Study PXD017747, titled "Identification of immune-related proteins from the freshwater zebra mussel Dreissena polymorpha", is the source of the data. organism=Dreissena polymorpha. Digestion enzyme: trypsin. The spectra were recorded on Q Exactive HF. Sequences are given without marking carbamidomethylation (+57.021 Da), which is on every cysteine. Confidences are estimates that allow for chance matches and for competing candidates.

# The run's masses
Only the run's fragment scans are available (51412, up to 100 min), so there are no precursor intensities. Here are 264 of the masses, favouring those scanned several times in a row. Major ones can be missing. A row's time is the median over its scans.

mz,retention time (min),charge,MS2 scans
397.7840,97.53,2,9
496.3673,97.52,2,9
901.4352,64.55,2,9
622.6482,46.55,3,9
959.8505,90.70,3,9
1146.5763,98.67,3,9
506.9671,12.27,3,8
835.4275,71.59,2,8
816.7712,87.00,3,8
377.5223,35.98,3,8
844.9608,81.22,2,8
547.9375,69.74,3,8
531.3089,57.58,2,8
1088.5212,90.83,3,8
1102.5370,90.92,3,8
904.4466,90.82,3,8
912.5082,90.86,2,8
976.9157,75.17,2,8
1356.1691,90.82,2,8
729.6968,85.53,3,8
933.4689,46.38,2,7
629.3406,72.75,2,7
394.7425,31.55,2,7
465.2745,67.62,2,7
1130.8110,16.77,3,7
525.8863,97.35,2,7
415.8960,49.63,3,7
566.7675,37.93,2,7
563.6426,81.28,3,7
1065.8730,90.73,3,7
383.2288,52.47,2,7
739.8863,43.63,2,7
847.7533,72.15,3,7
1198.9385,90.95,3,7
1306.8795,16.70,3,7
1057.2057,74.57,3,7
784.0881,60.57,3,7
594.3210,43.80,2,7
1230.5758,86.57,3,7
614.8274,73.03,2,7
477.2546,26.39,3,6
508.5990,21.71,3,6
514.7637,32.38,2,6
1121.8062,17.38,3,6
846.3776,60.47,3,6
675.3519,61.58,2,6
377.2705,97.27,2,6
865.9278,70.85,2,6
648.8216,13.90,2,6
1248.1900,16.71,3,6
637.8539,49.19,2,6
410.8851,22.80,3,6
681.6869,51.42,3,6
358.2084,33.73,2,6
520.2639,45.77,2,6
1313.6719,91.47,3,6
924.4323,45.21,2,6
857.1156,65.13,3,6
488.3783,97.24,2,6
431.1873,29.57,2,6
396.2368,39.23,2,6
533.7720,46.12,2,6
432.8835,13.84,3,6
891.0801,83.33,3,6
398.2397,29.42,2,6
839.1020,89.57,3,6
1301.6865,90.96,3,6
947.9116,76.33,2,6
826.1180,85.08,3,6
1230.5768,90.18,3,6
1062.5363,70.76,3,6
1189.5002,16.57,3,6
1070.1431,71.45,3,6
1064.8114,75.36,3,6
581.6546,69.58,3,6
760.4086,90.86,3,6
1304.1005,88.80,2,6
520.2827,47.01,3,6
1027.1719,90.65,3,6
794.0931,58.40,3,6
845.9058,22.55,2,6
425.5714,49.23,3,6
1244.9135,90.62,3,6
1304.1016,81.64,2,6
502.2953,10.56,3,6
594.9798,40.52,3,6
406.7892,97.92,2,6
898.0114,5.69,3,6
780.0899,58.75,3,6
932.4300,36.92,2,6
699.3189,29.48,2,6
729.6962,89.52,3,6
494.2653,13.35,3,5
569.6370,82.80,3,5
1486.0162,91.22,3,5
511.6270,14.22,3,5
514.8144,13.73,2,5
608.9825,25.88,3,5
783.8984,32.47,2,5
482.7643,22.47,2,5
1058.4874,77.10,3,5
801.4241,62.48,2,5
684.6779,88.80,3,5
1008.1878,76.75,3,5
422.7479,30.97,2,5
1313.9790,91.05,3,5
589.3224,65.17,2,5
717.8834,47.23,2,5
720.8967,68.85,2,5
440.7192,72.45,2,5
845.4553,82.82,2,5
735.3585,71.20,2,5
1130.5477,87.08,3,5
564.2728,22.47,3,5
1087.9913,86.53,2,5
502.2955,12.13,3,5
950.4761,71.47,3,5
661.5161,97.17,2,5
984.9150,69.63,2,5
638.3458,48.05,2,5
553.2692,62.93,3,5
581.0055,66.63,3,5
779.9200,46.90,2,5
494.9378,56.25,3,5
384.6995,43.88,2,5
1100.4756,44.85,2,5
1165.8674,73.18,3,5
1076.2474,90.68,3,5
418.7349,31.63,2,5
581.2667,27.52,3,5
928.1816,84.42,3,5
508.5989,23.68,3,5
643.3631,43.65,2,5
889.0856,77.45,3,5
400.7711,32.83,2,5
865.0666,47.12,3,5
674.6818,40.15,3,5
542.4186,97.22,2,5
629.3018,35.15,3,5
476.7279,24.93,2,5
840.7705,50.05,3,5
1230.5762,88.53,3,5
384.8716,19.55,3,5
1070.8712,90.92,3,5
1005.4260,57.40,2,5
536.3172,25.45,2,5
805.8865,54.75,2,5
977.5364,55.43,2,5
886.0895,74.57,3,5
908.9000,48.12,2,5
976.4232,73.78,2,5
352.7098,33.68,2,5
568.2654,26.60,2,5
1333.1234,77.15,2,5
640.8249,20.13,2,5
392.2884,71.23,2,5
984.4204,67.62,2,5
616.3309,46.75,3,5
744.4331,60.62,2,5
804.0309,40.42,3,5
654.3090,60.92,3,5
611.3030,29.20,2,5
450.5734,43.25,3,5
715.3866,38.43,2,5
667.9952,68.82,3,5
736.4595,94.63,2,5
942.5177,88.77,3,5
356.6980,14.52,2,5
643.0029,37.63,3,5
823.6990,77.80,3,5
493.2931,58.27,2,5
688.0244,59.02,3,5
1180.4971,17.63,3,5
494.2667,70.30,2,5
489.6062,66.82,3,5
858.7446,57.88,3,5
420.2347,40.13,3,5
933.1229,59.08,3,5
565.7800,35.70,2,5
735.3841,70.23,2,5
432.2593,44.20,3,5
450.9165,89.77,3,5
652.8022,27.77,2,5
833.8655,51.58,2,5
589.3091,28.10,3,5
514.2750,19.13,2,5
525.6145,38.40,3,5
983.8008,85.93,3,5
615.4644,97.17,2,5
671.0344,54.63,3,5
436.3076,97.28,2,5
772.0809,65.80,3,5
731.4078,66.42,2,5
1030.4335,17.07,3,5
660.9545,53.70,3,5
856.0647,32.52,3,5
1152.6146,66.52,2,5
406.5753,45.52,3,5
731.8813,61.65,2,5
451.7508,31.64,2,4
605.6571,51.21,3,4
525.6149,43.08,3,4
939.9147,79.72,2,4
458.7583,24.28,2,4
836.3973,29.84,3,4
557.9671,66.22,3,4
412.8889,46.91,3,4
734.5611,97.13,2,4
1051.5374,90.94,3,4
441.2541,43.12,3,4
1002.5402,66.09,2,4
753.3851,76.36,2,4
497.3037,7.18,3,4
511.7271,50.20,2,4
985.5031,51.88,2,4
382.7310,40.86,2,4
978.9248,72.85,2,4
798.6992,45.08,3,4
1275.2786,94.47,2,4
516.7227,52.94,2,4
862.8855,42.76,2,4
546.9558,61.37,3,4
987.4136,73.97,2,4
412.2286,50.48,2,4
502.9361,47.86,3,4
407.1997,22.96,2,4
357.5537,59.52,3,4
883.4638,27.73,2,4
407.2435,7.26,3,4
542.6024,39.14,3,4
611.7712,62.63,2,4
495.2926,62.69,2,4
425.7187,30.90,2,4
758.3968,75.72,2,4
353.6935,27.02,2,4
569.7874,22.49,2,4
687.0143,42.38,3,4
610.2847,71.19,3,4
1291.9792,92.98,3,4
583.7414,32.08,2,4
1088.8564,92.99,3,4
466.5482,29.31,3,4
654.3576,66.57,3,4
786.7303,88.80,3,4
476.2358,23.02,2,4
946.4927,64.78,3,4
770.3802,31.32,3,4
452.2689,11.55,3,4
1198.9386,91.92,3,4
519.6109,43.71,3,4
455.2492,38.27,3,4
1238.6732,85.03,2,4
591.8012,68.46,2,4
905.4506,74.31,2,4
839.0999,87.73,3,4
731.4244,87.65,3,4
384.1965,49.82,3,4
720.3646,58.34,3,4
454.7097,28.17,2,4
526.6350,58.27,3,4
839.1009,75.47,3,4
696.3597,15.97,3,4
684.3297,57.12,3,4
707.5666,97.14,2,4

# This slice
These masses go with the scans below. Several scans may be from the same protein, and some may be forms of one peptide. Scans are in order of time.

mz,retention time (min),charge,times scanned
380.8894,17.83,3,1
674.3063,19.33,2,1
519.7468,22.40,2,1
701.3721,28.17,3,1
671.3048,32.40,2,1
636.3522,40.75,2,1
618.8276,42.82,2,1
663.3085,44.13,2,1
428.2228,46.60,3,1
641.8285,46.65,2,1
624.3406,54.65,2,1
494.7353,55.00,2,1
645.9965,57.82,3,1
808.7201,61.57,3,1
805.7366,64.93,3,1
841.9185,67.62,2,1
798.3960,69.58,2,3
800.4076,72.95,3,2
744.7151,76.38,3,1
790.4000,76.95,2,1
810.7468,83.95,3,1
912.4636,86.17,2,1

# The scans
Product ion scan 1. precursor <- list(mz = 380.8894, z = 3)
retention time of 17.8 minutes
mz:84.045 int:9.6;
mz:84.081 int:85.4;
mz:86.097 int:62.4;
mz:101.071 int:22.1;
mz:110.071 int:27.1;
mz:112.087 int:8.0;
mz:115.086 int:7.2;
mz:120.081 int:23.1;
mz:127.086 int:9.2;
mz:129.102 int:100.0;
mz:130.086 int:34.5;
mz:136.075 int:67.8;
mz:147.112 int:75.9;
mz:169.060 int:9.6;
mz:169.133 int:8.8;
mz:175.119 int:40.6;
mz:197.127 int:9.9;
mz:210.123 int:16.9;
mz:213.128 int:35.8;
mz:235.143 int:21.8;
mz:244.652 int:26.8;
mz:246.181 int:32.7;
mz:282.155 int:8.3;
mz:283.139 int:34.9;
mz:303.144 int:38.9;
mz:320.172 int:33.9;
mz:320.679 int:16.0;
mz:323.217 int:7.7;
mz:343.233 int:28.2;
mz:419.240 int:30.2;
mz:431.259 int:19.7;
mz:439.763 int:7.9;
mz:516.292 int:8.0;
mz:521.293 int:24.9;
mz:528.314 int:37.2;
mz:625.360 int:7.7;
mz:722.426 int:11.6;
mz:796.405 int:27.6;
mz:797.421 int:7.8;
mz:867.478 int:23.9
Interpretation: VYRPPPGQVK (prob. 0.99)
From: Regulator of G-protein signaling 7 (DPMN_034342, A0A9D4M6N8)
Peak assignments: y1-H2O = 129.10 | imm(K-NH3) = 84.08 | y1 = 147.11 | imm(Y) = 136.08 | y5 = 528.31 | int PGQ = 283.14 | y1-NH3 = 130.09 | y2 = 246.18 | b3 = 419.24 | y9++ = 521.29 | imm(Q) = 101.07 | a2 = 235.14 | y4 = 431.26 | b3++ = 210.12 | y7 = 722.43 | imm(Q-NH3) = 84.05 | imm(R-NH3) = 112.09 | b4 = 516.29 | y8++ = 439.76 | y6 = 625.36

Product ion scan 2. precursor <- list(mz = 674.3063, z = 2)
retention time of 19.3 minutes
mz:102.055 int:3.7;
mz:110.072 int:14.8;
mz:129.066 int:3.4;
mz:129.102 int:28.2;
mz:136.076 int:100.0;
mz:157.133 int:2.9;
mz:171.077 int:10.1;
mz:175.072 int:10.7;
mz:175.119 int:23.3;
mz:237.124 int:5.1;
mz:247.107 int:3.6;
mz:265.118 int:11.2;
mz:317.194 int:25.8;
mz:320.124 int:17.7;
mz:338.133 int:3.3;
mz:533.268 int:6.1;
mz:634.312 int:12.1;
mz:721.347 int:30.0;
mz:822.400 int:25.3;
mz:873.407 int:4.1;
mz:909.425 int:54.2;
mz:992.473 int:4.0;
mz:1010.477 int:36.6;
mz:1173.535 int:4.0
Interpretation: SSYTSTSTTDAAR (prob. 0.99)
From: Regulator of G-protein signaling 7 (DPMN_034342, A0A9D4M6N8)
Peak assignments: imm(Y) = 136.08 | y9 = 909.43 | y10 = 1010.48 | y7 = 721.35 | y3 = 317.19 | y8 = 822.40 | y1 = 175.12 | b3-H2O = 320.12 | y6 = 634.31 | int YT = 265.12 | b2 = 175.07 | y5 = 533.27 | int YT-CO = 237.12 | y10-H2O = 992.47 | y11 = 1173.54 | int YT-H2O = 247.11 | b3 = 338.13

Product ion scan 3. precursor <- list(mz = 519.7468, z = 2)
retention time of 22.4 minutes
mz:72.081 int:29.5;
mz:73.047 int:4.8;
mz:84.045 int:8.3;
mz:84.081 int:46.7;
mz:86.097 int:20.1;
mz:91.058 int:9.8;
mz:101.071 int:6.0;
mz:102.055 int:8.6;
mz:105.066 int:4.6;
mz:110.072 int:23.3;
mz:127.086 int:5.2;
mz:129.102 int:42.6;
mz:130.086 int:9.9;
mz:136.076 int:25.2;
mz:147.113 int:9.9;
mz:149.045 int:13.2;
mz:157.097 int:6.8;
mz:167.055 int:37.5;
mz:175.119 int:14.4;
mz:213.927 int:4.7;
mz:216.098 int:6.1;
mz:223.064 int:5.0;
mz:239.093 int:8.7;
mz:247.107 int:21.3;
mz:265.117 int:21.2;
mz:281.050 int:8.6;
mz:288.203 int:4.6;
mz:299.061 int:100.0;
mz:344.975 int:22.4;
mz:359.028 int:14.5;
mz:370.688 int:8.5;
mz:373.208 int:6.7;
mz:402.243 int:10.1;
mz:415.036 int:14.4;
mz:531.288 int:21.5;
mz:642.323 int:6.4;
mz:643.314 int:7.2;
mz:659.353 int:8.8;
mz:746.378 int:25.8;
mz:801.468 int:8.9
Interpretation: EYSQENIR (prob. 0.99)
From: Regulator of G-protein signaling 7 (DPMN_034342, A0A9D4M6N8)
Peak assignments: y6 = 746.38 | imm(Y) = 136.08 | y4 = 531.29 | a2 = 265.12 | imm(L/I) = 86.10 | y1 = 175.12 | y3 = 402.24 | y5 = 659.35 | a1 = 102.06 | imm(E-H2O) = 84.05 | y5-NH3 = 642.32 | imm(Q) = 101.07 | y2 = 288.20

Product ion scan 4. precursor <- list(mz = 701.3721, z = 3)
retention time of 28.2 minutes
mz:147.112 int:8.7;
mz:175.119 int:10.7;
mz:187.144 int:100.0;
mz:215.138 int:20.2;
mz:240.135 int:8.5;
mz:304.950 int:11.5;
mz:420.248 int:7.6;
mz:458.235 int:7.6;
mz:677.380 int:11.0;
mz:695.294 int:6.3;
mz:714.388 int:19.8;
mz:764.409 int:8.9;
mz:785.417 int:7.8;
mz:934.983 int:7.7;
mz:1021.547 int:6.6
Interpretation: TLEMVHQQLKTDKEVSSK with an M+1 precursor (prob. 0.90)
From: Regulator of G-protein signaling 7 (DPMN_034342, A0A9D4M6N8)
Peak assignments: a2 = 187.14 | b2 = 215.14 | y6 = 677.38 | y13++ = 764.41 | y1 = 147.11 | y16-H2O++ = 934.98 | y4 = 420.25 | y9 = 1021.55

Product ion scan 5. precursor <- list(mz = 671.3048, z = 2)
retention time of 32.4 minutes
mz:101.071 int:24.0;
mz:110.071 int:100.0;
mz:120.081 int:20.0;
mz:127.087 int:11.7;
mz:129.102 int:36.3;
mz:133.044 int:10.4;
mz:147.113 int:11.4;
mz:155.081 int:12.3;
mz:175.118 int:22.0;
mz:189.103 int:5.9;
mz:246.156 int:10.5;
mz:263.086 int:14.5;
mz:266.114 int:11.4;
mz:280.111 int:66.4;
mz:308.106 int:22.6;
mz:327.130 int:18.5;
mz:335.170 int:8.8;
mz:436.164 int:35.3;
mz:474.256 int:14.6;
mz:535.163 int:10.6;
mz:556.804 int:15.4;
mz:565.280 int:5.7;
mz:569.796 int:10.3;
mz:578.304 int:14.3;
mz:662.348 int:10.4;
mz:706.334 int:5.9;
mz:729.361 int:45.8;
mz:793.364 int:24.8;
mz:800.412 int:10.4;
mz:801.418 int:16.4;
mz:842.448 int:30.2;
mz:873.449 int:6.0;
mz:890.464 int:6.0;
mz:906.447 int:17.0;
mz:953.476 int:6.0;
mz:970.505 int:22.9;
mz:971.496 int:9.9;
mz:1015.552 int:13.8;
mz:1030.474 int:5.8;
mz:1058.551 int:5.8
Interpretation: CFQISQM[Oxidation]QQR (prob. 0.99)
From: Regulator of G-protein signaling 7 (DPMN_034342, A0A9D4M6N8)
Peak assignments: a2 = 280.11 | y6-CH4SO = 729.36 | b3 = 436.16 | y7-CH4SO = 842.45 | y6 = 793.36 | imm(Q) = 101.07 | y8-CH4SO = 970.51 | b2 = 308.11 | y1 = 175.12 | imm(F) = 120.08 | y7 = 906.45 | a1 = 133.04 | y5 = 706.33

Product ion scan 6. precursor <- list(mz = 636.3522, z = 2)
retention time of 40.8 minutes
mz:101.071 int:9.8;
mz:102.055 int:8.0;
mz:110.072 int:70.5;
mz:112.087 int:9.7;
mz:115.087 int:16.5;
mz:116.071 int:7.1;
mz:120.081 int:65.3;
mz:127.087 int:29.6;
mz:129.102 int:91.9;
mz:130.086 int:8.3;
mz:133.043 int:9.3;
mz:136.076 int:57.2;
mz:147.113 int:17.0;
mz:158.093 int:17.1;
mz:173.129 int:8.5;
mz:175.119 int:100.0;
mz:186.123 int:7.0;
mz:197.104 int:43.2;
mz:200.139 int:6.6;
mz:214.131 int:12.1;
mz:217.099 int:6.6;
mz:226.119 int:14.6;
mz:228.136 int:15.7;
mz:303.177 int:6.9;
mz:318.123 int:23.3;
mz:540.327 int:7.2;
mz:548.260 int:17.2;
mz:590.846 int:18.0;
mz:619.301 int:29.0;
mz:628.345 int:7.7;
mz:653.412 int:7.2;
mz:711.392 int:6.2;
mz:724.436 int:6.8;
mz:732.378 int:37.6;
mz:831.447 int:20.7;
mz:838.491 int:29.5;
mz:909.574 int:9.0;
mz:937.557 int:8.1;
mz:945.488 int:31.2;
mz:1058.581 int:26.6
Interpretation: GRLNVLANVCR (prob. 0.99)
From: oxoglutarate dehydrogenase (succinyl-transferring) (DPMN_024570, A0A9D4LPE3)
Peak assignments: y1 = 175.12 | b2-NH3 = 197.10 | y6 = 732.38 | y8 = 945.49 | b8 = 838.49 | y5 = 619.30 | y9 = 1058.58 | y2-NH3 = 318.12 | y7 = 831.45 | y4 = 548.26 | y1-NH3 = 158.09 | int LN = 228.14 | b2 = 214.13 | imm(R-NH3) = 112.09 | imm(C(cam)) = 133.04 | b9 = 937.56 | b6 = 653.41 | b5 = 540.33 | b7 = 724.44 | int LN-CO = 200.14

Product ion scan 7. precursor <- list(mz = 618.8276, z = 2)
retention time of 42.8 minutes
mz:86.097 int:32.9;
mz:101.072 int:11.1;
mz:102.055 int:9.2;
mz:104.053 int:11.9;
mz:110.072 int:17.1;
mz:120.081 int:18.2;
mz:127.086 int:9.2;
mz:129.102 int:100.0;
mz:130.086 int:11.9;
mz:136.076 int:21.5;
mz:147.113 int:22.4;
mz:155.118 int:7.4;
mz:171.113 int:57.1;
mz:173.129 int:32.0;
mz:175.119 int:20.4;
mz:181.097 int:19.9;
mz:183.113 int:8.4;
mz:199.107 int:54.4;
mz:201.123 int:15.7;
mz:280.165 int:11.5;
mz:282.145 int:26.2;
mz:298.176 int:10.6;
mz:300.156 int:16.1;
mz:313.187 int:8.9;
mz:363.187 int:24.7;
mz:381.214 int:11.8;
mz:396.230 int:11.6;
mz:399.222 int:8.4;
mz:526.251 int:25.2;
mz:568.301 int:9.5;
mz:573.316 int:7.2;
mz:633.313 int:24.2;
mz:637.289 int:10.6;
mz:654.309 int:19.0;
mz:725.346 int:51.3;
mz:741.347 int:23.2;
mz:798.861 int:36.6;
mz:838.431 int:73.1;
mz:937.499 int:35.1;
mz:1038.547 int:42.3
Interpretation: TPTVLAQYSEK (prob. 0.99)
From: oxoglutarate dehydrogenase (succinyl-transferring) (DPMN_024570, A0A9D4LPE3)
Peak assignments: y1-H2O = 129.10 | y7 = 838.43 | a2 = 171.11 | b2 = 199.11 | y6 = 725.35 | y9 = 1038.55 | y8 = 937.50 | imm(L/I) = 86.10 | int TV-CO = 173.13 | b3-H2O = 282.15 | y4 = 526.25 | y3 = 363.19 | y1 = 147.11 | imm(Y) = 136.08 | b2-H2O = 181.10 | y5 = 654.31 | b3 = 300.16 | int TV = 201.12 | y1-NH3 = 130.09 | b4-H2O = 381.21 | int PTV-H2O = 280.17 | imm(Q) = 101.07 | y5-NH3 = 637.29 | int PTV = 298.18 | y10++ = 568.30 | imm(E) = 102.06 | int LAQ = 313.19 | b4 = 399.22 | int TV-H2O = 183.11

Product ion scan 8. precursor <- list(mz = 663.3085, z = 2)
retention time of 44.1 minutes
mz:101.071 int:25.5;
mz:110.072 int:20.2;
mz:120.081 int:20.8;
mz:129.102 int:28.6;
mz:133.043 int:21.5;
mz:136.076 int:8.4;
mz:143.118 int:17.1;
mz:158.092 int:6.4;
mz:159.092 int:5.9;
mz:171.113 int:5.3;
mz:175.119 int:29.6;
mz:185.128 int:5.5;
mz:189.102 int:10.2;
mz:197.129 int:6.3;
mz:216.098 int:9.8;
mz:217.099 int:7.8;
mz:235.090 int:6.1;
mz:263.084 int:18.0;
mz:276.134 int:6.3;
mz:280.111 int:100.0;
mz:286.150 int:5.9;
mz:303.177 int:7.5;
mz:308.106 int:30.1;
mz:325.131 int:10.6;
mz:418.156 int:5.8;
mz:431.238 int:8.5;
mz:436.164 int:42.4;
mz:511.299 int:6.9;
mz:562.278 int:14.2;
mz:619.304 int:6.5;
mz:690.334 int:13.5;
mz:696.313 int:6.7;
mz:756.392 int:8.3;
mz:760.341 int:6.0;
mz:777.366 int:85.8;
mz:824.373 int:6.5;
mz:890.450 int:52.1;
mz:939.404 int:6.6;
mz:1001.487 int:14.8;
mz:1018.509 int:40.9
Against scan 5, the neutral mass is about 15.99 Da lighter. Recurring here: scan 5's b2, b3 and y1. Moved by the same mass: that scan's y5 to 690.33, y6 to 777.37, y7 to 890.45.
Interpretation: CFQISQMQQR (prob. 0.99)
From: Regulator of G-protein signaling 7 (DPMN_034342, A0A9D4M6N8)
Peak assignments: a2 = 280.11 | y6 = 777.37 | y7 = 890.45 | b3 = 436.16 | y8 = 1018.51 | b2 = 308.11 | y1 = 175.12 | imm(Q) = 101.07 | a1 = 133.04 | imm(F) = 120.08 | y8-NH3 = 1001.49 | y4 = 562.28 | y5 = 690.33 | int SQ = 216.10 | y3 = 431.24 | y2 = 303.18 | y1-NH3 = 158.09 | int FQ = 276.13 | y6-NH3 = 760.34 | y2-NH3 = 286.15 | b3-H2O = 418.16

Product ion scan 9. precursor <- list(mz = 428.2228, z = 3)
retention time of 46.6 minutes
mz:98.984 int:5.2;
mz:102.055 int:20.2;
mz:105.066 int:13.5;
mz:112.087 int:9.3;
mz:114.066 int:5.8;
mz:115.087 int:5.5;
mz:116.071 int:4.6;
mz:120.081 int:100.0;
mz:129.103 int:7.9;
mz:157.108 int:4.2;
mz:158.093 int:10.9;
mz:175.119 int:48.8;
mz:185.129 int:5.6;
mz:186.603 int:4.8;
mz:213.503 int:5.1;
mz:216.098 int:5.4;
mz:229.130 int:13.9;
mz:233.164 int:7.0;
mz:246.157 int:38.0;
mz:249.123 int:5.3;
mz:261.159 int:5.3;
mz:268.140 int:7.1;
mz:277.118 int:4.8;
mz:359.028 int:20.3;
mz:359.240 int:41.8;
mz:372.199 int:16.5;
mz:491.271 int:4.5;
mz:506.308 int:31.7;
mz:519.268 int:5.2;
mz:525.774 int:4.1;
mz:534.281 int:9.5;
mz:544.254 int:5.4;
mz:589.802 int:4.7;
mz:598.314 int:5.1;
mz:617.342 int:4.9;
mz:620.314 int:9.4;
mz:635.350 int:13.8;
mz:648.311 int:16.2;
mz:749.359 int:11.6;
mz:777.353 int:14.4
Interpretation: SQRFEEFLAR (prob. 0.99)
From: oxoglutarate dehydrogenase (succinyl-transferring) (DPMN_024570, A0A9D4LPE3)
Peak assignments: imm(F) = 120.08 | y1 = 175.12 | y3 = 359.24 | y2 = 246.16 | y4 = 506.31 | imm(E) = 102.06 | b3 = 372.20 | b5 = 648.31 | b6 = 777.35 | y2-NH3 = 229.13 | y5 = 635.35 | a6 = 749.36 | y1-NH3 = 158.09 | y8++ = 534.28 | a5 = 620.31 | imm(R-NH3) = 112.09 | int FL-CO = 233.16 | int LA = 185.13 | b2 = 216.10 | int FL = 261.16 | int FE-CO = 249.12 | b4 = 519.27 | y9++ = 598.31 | y5-H2O = 617.34 | b3++ = 186.60 | int FE = 277.12 | y9-NH3++ = 589.80 | a4 = 491.27 | y1-H2O = 157.11 | y8-NH3++ = 525.77

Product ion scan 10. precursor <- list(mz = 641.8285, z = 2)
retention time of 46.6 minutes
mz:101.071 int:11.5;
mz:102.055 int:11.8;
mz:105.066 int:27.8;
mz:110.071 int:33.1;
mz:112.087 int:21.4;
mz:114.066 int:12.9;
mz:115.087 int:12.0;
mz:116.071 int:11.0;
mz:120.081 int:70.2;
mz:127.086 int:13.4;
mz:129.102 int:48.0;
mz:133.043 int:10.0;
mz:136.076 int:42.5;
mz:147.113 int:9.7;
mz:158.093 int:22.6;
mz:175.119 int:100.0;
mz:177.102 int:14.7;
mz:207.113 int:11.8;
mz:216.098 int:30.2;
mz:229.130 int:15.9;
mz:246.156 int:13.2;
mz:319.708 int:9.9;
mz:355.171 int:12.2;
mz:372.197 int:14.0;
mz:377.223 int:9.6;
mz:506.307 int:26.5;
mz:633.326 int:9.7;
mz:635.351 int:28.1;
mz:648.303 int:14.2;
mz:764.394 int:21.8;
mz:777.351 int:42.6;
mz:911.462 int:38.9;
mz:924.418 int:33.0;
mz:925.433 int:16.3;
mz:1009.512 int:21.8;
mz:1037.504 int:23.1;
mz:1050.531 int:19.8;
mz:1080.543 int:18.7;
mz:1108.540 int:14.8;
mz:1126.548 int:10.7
Same neutral mass as scan 9, at another charge and at about the same time. Recurring here: that scan's b2, b3, b5, b6, y1, y2, y4 and y5.
Interpretation: SQRFEEFLAR (prob. 0.99)
From: oxoglutarate dehydrogenase (succinyl-transferring) (DPMN_024570, A0A9D4LPE3)
Peak assignments: y1 = 175.12 | imm(F) = 120.08 | b6 = 777.35 | y7 = 911.46 | b7 = 924.42 | b2 = 216.10 | y5 = 635.35 | y4 = 506.31 | b8 = 1037.50 | y1-NH3 = 158.09 | a8 = 1009.51 | y6 = 764.39 | imm(R-NH3) = 112.09 | y8-NH3 = 1050.53 | a9 = 1080.54 | y2-NH3 = 229.13 | b9 = 1108.54 | b5 = 648.30 | b3 = 372.20 | y2 = 246.16 | b3-NH3 = 355.17 | imm(E) = 102.06 | imm(Q) = 101.07

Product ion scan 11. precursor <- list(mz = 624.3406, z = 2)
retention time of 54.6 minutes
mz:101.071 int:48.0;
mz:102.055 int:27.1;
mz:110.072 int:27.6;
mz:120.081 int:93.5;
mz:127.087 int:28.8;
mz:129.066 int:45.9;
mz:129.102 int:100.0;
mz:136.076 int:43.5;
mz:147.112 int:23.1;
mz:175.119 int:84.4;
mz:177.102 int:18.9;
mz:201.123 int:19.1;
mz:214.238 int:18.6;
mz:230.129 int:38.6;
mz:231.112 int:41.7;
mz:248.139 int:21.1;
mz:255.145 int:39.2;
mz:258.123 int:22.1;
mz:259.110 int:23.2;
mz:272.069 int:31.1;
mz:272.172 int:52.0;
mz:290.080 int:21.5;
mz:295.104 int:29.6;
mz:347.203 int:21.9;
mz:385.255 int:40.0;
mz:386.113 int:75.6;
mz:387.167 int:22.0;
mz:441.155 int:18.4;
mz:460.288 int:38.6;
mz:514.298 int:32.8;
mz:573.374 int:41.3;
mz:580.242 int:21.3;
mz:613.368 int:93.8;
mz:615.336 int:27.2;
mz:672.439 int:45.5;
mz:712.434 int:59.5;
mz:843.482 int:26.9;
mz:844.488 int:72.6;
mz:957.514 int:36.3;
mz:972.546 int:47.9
Interpretation: QFQGDVILTAR (prob. 0.99)
From: carbonyl reductase (NADPH) (DPMN_173832, A0A9D4IHA9)
Peak assignments: imm(F) = 120.08 | y1 = 175.12 | y8 = 844.49 | a1 = 101.07 | y9 = 972.55 | y6 = 672.44 | y5 = 573.37 | y4 = 460.29 | prec-H2O++ = 615.34 | b2-NH3 = 259.11 | b2-H2O = 258.12 | b3-NH3 = 387.17 | y3 = 347.20 | a2 = 248.14
Another precursor seems to contribute: ECNMVVEIPR (2+, m/z 623.80): y2 = 272.17 | b2 = 290.08 | y3 = 385.26 | y4 = 514.30 | y5 = 613.37 | y6 = 712.43 | y8 = 957.51

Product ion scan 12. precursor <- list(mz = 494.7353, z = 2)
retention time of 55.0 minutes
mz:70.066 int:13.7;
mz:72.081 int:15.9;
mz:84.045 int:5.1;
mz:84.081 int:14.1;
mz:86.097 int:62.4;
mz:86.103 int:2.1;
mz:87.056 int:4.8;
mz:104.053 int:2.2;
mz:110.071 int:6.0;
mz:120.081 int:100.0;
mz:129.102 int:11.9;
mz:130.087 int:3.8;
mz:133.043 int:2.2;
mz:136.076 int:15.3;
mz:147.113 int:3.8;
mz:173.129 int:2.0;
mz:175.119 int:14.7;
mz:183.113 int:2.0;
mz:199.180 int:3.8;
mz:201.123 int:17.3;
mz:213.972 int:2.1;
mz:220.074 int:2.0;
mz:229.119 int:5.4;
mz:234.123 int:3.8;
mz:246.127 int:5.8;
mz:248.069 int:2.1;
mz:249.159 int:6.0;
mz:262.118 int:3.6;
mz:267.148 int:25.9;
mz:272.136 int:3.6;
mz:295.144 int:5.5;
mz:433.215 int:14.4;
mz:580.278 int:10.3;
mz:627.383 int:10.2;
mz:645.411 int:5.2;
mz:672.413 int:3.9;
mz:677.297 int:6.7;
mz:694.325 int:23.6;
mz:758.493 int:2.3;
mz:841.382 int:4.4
Interpretation: FFNFGSNR (prob. 0.99)
From: Regulator of G-protein signaling 7 (DPMN_034342, A0A9D4M6N8)
Peak assignments: imm(F) = 120.08 | a2 = 267.15 | y6 = 694.33 | y1 = 175.12 | y4 = 433.22 | y5 = 580.28 | y6-NH3 = 677.30 | b2 = 295.14 | imm(N) = 87.06 | int FN-CO = 234.12 | int FN = 262.12 | y2-NH3 = 272.14

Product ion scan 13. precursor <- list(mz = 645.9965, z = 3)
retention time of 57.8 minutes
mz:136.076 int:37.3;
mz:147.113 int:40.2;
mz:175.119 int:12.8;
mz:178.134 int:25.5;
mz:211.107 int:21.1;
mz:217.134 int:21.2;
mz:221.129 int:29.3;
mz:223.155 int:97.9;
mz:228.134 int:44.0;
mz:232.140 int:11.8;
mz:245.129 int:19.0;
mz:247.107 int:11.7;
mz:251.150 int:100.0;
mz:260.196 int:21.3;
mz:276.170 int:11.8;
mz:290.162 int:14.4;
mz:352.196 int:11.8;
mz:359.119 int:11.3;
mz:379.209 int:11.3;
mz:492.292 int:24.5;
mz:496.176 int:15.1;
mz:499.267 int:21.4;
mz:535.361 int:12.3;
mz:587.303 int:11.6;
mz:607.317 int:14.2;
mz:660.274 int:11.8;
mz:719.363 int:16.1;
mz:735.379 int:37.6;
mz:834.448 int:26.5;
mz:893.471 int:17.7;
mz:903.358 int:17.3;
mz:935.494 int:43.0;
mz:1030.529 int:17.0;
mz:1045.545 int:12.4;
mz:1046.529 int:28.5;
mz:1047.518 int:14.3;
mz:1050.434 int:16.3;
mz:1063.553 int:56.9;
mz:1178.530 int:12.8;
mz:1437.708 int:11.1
Interpretation: HLTFPFYHDQDFKIK (prob. 0.75)
Peak assignments: b2 = 251.15 | a2 = 223.16 | y1 = 147.11 | imm(Y) = 136.08 | b4 = 499.27 | y2 = 260.20 | int FP-CO = 217.13 | int FP = 245.13 | y7 = 893.47 | y8 = 1030.53 | y11++ = 719.36 | int HDQD = 496.18 | y4 = 535.36 | int FK = 276.17 | b3 = 352.20 | int PFYHD = 660.27 | int DQD = 359.12 | y11 = 1437.71

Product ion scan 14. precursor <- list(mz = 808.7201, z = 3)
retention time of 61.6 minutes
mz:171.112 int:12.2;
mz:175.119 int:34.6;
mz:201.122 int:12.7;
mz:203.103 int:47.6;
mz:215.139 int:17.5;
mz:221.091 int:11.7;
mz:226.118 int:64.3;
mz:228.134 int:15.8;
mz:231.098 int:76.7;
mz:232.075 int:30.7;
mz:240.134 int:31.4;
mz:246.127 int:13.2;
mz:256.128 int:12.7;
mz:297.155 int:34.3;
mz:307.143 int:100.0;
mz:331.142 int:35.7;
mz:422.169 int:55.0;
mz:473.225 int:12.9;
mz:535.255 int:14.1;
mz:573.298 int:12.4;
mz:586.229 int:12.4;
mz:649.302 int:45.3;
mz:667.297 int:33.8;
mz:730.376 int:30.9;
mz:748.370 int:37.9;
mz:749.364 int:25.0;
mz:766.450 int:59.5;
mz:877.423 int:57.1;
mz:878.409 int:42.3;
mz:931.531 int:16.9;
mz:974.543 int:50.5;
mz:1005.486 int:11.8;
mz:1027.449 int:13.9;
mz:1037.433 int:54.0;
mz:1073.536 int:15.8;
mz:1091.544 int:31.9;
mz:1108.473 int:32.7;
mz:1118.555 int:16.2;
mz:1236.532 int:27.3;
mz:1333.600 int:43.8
Interpretation: TEIEKEFLTPGAACEVNIDCK (prob. 0.99)
From: Regulator of G-protein signaling 7 (DPMN_034342, A0A9D4M6N8)
Peak assignments: y2 = 307.14 | b2 = 231.10 | int PGA = 226.12 | b7 = 877.42 | y3 = 422.17 | y8 = 1037.43 | a2 = 203.10 | y5 = 649.30 | y12 = 1333.60 | y6 = 748.37 | int PGAA = 297.16 | y12++ = 667.30 | y9 = 1108.47 | int AC = 232.08 | y11 = 1236.53 | int LT = 215.14 | b9-H2O = 1073.54 | int NI = 228.13 | y4 = 535.26 | b4 = 473.23 | int TPG = 256.13 | int PGAACE = 586.23

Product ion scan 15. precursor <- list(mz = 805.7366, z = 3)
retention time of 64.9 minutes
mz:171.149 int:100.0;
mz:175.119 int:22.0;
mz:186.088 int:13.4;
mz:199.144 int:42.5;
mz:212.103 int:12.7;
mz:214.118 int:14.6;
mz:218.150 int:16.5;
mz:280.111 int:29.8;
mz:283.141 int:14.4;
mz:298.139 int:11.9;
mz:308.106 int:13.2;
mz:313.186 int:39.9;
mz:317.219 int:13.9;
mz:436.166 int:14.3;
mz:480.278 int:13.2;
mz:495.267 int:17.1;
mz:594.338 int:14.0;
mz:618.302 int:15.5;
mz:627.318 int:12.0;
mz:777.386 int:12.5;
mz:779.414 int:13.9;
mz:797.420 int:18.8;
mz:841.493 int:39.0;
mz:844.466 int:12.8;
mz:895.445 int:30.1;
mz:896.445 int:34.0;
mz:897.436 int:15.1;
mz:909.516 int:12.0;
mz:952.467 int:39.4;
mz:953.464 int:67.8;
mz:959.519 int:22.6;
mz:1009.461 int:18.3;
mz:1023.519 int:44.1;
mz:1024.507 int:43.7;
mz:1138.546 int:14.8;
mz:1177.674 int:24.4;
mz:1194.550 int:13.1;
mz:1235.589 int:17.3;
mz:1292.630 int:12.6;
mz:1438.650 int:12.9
Interpretation: VVNAPIFHVNADDPEAVM[Oxidation]YVAK (prob. 0.90)
From: oxoglutarate dehydrogenase (succinyl-transferring) (DPMN_024570, A0A9D4LPE3)
Peak assignments: a2 = 171.15 | y9 = 1023.52 | b2 = 199.14 | b3 = 313.19 | y9-CH4SO = 959.52 | y7 = 797.42 | y2 = 218.15 | y10 = 1138.55 | int NAP = 283.14 | int PIFHV = 594.34 | y3 = 317.22 | y4 = 480.28 | y13 = 1438.65 | y5 = 627.32 | int PEA = 298.14

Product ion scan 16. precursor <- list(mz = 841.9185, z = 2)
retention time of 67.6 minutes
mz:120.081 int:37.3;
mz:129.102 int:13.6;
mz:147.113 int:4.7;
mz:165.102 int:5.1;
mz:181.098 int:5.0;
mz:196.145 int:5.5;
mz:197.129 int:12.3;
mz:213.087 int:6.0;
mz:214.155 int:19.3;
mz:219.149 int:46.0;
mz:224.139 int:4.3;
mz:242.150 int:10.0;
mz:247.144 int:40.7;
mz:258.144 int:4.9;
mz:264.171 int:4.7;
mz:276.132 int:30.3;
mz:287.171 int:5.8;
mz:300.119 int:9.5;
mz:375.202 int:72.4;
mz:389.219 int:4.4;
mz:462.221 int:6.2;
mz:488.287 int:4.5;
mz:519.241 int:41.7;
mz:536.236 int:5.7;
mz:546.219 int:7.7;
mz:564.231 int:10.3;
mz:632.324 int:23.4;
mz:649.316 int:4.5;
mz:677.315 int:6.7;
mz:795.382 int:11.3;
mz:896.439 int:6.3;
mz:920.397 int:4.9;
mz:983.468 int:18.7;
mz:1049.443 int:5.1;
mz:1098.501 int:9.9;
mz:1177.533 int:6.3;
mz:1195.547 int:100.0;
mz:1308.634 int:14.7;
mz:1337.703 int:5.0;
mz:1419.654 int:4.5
Interpretation: VFQLPDSTYIGGEEK (prob. 0.99)
From: oxoglutarate dehydrogenase (succinyl-transferring) (DPMN_024570, A0A9D4LPE3)
Peak assignments: y11 = 1195.55 | b3 = 375.20 | a2 = 219.15 | y5 = 519.24 | b2 = 247.14 | imm(F) = 120.08 | int FQ = 276.13 | y6 = 632.32 | int QL-CO = 214.16 | y9 = 983.47 | y12 = 1308.63 | y1-H2O = 129.10 | y7 = 795.38 | int PDSTY = 564.23 | int QL = 242.15 | y10 = 1098.50 | int PDS = 300.12 | int PDSTYI = 677.32 | y11-H2O = 1177.53 | y8 = 896.44 | y4 = 462.22 | int PD = 213.09 | y2-H2O = 258.14 | y1 = 147.11 | b4 = 488.29 | y13-NH3 = 1419.65 | int FQL = 389.22

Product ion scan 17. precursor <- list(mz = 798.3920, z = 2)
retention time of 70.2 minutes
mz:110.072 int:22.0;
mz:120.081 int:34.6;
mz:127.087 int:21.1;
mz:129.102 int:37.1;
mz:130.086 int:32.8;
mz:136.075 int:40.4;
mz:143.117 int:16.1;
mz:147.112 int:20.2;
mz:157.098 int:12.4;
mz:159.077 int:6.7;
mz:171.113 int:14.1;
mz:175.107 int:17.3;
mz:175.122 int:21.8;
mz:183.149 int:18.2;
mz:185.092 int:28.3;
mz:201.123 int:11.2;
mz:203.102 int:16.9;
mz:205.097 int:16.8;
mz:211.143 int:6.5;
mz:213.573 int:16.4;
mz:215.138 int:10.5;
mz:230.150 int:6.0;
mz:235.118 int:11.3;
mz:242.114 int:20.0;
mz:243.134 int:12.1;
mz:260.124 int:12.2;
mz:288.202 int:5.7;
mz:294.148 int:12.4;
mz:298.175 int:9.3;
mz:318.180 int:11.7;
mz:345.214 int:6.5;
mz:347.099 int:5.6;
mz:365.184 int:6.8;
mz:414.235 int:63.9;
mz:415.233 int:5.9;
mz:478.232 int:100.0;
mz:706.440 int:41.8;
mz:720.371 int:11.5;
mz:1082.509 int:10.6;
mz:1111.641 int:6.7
Interpretation: FGLEGCEVLIPSM[Oxidation]K (prob. 0.90)
From: oxoglutarate dehydrogenase (succinyl-transferring) (DPMN_024570, A0A9D4LPE3)
Peak assignments: y4 = 478.23 | y4-CH4SO = 414.24 | y1-H2O = 129.10 | imm(F) = 120.08 | y1-NH3 = 130.09 | y1 = 147.11 | b2 = 205.10 | y2 = 294.15 | b3 = 318.18 | int IPS = 298.18 | y2-CH4SO = 230.15 | int EGC = 347.10

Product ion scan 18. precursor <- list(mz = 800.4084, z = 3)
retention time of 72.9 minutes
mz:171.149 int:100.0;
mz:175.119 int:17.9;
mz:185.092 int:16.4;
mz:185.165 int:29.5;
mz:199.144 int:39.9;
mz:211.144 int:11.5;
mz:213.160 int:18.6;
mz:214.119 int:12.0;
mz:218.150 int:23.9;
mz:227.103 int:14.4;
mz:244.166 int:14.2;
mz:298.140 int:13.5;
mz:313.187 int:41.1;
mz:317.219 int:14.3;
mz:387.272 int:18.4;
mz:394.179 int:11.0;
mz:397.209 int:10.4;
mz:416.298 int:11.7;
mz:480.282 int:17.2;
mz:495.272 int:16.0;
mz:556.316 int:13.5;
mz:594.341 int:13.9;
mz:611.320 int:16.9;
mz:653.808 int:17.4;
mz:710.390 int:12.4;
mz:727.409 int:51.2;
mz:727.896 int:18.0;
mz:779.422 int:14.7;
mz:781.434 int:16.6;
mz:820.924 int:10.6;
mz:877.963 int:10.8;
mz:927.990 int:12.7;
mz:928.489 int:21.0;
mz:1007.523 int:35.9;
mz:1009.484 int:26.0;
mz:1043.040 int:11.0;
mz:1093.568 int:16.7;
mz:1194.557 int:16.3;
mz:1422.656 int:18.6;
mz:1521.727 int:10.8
Against scan 15, the neutral mass is about 15.98 Da lighter. Shared peaks include that scan's b2, b3, y2, y3 and y4. Moved by the same mass: scan 15's y5 to 611.32, y7 to 781.43, y9 to 1007.52, y13 to 1422.66.
Interpretation: VVNAPIFHVNADDPEAVMYVAK (prob. 0.99)
From: oxoglutarate dehydrogenase (succinyl-transferring) (DPMN_024570, A0A9D4LPE3)
Peak assignments: a2 = 171.15 | b3 = 313.19 | b2 = 199.14 | y9 = 1007.52 | y2 = 218.15 | y13 = 1422.66 | y4 = 480.28 | y5 = 611.32 | y7 = 781.43 | int PIFH = 495.27 | int PE = 227.10 | y3 = 317.22 | int PIFHV = 594.34 | int PEA = 298.14 | y6 = 710.39 | int VN = 214.12 | int PI = 211.14 | int VMY = 394.18 | y14 = 1521.73 | int PEAV = 397.21

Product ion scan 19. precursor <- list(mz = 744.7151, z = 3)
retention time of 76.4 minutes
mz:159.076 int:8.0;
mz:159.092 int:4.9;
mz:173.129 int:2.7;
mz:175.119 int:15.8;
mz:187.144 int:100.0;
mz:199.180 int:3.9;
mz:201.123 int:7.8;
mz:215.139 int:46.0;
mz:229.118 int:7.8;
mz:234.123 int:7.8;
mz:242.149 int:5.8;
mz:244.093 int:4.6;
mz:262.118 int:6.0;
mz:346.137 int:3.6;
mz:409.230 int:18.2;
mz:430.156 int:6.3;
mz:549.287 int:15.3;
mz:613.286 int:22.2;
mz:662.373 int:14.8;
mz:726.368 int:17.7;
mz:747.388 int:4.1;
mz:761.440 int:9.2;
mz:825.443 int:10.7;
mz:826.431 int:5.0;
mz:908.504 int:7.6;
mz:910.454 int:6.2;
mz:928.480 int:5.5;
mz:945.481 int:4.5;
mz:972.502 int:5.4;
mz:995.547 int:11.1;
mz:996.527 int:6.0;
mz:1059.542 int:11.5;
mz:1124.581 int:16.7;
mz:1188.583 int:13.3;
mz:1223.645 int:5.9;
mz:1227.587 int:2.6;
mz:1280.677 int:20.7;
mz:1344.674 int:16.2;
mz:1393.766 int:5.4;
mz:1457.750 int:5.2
Interpretation: TLIDSSSALGVESFVIGM[Oxidation]PHR (prob. 0.99)
From: oxoglutarate dehydrogenase (succinyl-transferring) (DPMN_024570, A0A9D4LPE3)
Peak assignments: a2 = 187.14 | b2 = 215.14 | y5 = 613.29 | y12-CH4SO = 1280.68 | y3 = 409.23 | y6 = 726.37 | y10-CH4SO = 1124.58 | y12 = 1344.67 | y1 = 175.12 | y5-CH4SO = 549.29 | y6-CH4SO = 662.37 | y10 = 1188.58 | y9 = 1059.54 | y9-CH4SO = 995.55 | y7 = 825.44 | y7-CH4SO = 761.44 | int SA = 159.08 | int ID = 229.12 | int ID-CO = 201.12 | y8-CH4SO = 908.50 | y11-CH4SO = 1223.65 | int ALG = 242.15 | y13-CH4SO = 1393.77 | y8 = 972.50 | y13 = 1457.75 | b10 = 945.48

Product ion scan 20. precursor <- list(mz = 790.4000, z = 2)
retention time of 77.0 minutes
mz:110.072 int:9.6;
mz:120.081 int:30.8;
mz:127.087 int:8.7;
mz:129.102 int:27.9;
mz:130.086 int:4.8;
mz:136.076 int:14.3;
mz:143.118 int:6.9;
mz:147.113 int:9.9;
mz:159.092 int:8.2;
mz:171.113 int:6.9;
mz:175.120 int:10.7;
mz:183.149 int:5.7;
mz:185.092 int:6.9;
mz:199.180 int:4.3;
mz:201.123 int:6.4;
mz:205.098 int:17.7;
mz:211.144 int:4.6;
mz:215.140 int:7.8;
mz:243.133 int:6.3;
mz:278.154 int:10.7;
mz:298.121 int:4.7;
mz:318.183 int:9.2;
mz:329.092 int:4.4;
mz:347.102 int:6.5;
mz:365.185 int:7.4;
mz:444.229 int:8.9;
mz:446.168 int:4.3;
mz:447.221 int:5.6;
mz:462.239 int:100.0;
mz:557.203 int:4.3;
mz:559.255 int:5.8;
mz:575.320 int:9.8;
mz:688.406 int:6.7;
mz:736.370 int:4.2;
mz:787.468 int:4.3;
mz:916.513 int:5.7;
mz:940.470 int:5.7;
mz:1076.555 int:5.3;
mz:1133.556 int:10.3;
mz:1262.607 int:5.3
Compared with scan 17, the neutral mass is about 15.98 Da lighter. Recurring here: scan 17's b2, b3 and y1. Moved by the same mass: that scan's y4 to 462.24.
Interpretation: FGLEGCEVLIPSMK (prob. 0.99)
From: oxoglutarate dehydrogenase (succinyl-transferring) (DPMN_024570, A0A9D4LPE3)
Peak assignments: y4 = 462.24 | imm(F) = 120.08 | y1-H2O = 129.10 | b2 = 205.10 | y2 = 278.15 | y10 = 1133.56 | y1 = 147.11 | y5 = 575.32 | b3 = 318.18 | y4-H2O = 444.23 | int LE-CO = 215.14 | y3 = 365.19 | int GL = 171.11 | int PS = 185.09 | int GL-CO = 143.12 | y6 = 688.41 | int EGC = 347.10 | int LE = 243.13 | y8 = 916.51 | int IP-CO = 183.15 | b4 = 447.22 | y11 = 1262.61 | y9 = 1076.56 | y1-NH3 = 130.09 | int IP = 211.14 | int EGC-H2O = 329.09 | int GCEV = 446.17 | y7 = 787.47

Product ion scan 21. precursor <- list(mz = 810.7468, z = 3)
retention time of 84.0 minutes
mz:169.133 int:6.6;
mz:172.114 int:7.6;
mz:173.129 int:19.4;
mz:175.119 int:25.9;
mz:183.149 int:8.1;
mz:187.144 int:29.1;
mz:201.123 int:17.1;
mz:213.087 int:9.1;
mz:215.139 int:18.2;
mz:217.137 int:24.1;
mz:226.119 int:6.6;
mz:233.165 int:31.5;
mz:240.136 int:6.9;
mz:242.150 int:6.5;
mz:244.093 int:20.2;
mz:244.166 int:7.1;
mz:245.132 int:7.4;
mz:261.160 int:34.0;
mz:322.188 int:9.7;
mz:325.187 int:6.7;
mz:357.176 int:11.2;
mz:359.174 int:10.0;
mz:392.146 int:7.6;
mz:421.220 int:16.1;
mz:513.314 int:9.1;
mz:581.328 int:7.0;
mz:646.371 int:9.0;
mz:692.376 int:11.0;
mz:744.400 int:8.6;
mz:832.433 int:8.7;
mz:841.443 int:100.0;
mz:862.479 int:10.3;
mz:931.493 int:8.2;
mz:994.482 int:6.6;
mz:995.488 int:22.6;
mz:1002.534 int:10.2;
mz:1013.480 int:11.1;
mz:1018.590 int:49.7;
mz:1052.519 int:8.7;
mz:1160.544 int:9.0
Interpretation: TIDEGADTPLFLAMLPPNTTSPK with an M+1 precursor (prob. 0.90)
From: carbonyl reductase (NADPH) (DPMN_173832, A0A9D4IHA9)
Peak assignments: y8 = 841.44 | a2 = 187.14 | int GAD = 244.09 | b2 = 215.14 | b10 = 1013.48 | b11 = 1160.54 | y2 = 244.17

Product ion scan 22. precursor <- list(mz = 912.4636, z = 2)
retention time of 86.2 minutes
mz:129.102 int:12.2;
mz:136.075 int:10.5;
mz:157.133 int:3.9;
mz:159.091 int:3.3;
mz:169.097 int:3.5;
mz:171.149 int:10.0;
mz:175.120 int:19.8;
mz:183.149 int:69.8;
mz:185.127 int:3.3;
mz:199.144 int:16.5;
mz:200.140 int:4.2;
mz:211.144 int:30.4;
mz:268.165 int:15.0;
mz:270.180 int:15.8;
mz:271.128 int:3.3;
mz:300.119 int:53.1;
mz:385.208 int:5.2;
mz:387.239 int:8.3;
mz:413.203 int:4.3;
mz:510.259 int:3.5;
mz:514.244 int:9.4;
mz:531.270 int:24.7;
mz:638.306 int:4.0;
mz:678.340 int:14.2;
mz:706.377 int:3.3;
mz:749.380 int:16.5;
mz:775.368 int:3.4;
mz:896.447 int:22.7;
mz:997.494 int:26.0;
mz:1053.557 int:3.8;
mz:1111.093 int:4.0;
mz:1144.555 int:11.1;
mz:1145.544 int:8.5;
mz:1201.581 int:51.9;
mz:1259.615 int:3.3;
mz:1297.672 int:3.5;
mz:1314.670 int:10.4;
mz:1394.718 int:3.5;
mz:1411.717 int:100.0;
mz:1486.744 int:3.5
Interpretation: SDPIPLGFTFAFPCVR (prob. 0.99)
From: Phosphotransferase (DPMN_066705, A0A9D3YWT8)
Peak assignments: y12 = 1411.72 | int PI-CO = 183.15 | b3 = 300.12 | y10 = 1201.58 | int PI = 211.14 | y8 = 997.49 | y4 = 531.27 | y7 = 896.45 | y1 = 175.12 | y6 = 749.38 | int PLG = 268.17 | y5 = 678.34 | y9 = 1144.56 | y11 = 1314.67 | y4-NH3 = 514.24 | a4 = 385.21 | b4 = 413.20 | b5 = 510.26

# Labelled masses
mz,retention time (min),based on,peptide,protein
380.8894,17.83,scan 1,VYRPPPGQVK,Regulator of G-protein signaling 7 (A0A9D4M6N8)
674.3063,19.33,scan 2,SSYTSTSTTDAAR,Regulator of G-protein signaling 7 (A0A9D4M6N8)
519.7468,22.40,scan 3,EYSQENIR,Regulator of G-protein signaling 7 (A0A9D4M6N8)
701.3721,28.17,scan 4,TLEMVHQQLKTDKEVSSK with an M+1 precursor,Regulator of G-protein signaling 7 (A0A9D4M6N8)
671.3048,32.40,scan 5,CFQISQM[Oxidation]QQR,Regulator of G-protein signaling 7 (A0A9D4M6N8)
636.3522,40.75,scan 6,GRLNVLANVCR,oxoglutarate dehydrogenase (succinyl-transferring) (A0A9D4LPE3)
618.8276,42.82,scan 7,TPTVLAQYSEK,oxoglutarate dehydrogenase (succinyl-transferring) (A0A9D4LPE3)
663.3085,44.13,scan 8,CFQISQMQQR,Regulator of G-protein signaling 7 (A0A9D4M6N8)
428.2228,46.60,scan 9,SQRFEEFLAR,oxoglutarate dehydrogenase (succinyl-transferring) (A0A9D4LPE3)
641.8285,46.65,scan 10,SQRFEEFLAR,oxoglutarate dehydrogenase (succinyl-transferring) (A0A9D4LPE3)
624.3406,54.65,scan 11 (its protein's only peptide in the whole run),QFQGDVILTAR,carbonyl reductase (NADPH) (A0A9D4IHA9) (rests on one peptide)
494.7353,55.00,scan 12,FFNFGSNR,Regulator of G-protein signaling 7 (A0A9D4M6N8)
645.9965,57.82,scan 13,HLTFPFYHDQDFKIK (uncertain),-
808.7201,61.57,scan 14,TEIEKEFLTPGAACEVNIDCK,Regulator of G-protein signaling 7 (A0A9D4M6N8)
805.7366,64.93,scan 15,VVNAPIFHVNADDPEAVM[Oxidation]YVAK,oxoglutarate dehydrogenase (succinyl-transferring) (A0A9D4LPE3)
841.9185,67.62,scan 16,VFQLPDSTYIGGEEK,oxoglutarate dehydrogenase (succinyl-transferring) (A0A9D4LPE3)
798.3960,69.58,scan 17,FGLEGCEVLIPSM[Oxidation]K,oxoglutarate dehydrogenase (succinyl-transferring) (A0A9D4LPE3)
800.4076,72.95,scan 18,VVNAPIFHVNADDPEAVMYVAK,oxoglutarate dehydrogenase (succinyl-transferring) (A0A9D4LPE3)
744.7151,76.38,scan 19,TLIDSSSALGVESFVIGM[Oxidation]PHR,oxoglutarate dehydrogenase (succinyl-transferring) (A0A9D4LPE3)
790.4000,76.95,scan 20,FGLEGCEVLIPSMK,oxoglutarate dehydrogenase (succinyl-transferring) (A0A9D4LPE3)
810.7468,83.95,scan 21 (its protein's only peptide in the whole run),TIDEGADTPLFLAMLPPNTTSPK with an M+1 precursor,carbonyl reductase (NADPH) (A0A9D4IHA9) (rests on one peptide)
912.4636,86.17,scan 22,SDPIPLGFTFAFPCVR,Phosphotransferase (A0A9D3YWT8)

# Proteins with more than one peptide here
- Scans 1, 2, 3, 4, 5, 8, 12 and 14: 7 peptides of Regulator of G-protein signaling 7 (DPMN_034342, A0A9D4M6N8). These scans cover residues 192-201, 210-219, 327-334, 355-393, 439-446 and 532-544 of its 570 residues.
- Scans 6, 7, 9, 10, 15, 16, 17, 18, 19 and 20: 7 peptides of oxoglutarate dehydrogenase (succinyl-transferring) (DPMN_024570, A0A9D4LPE3). These scans cover residues 42-56, 118-127, 135-180, 324-345 and 390-400 of its 420 residues.
- Scans 11 and 21: 2 peptides of carbonyl reductase (NADPH) (DPMN_173832, A0A9D4IHA9). These scans cover residues 28-38 and 242-264 of its 277 residues.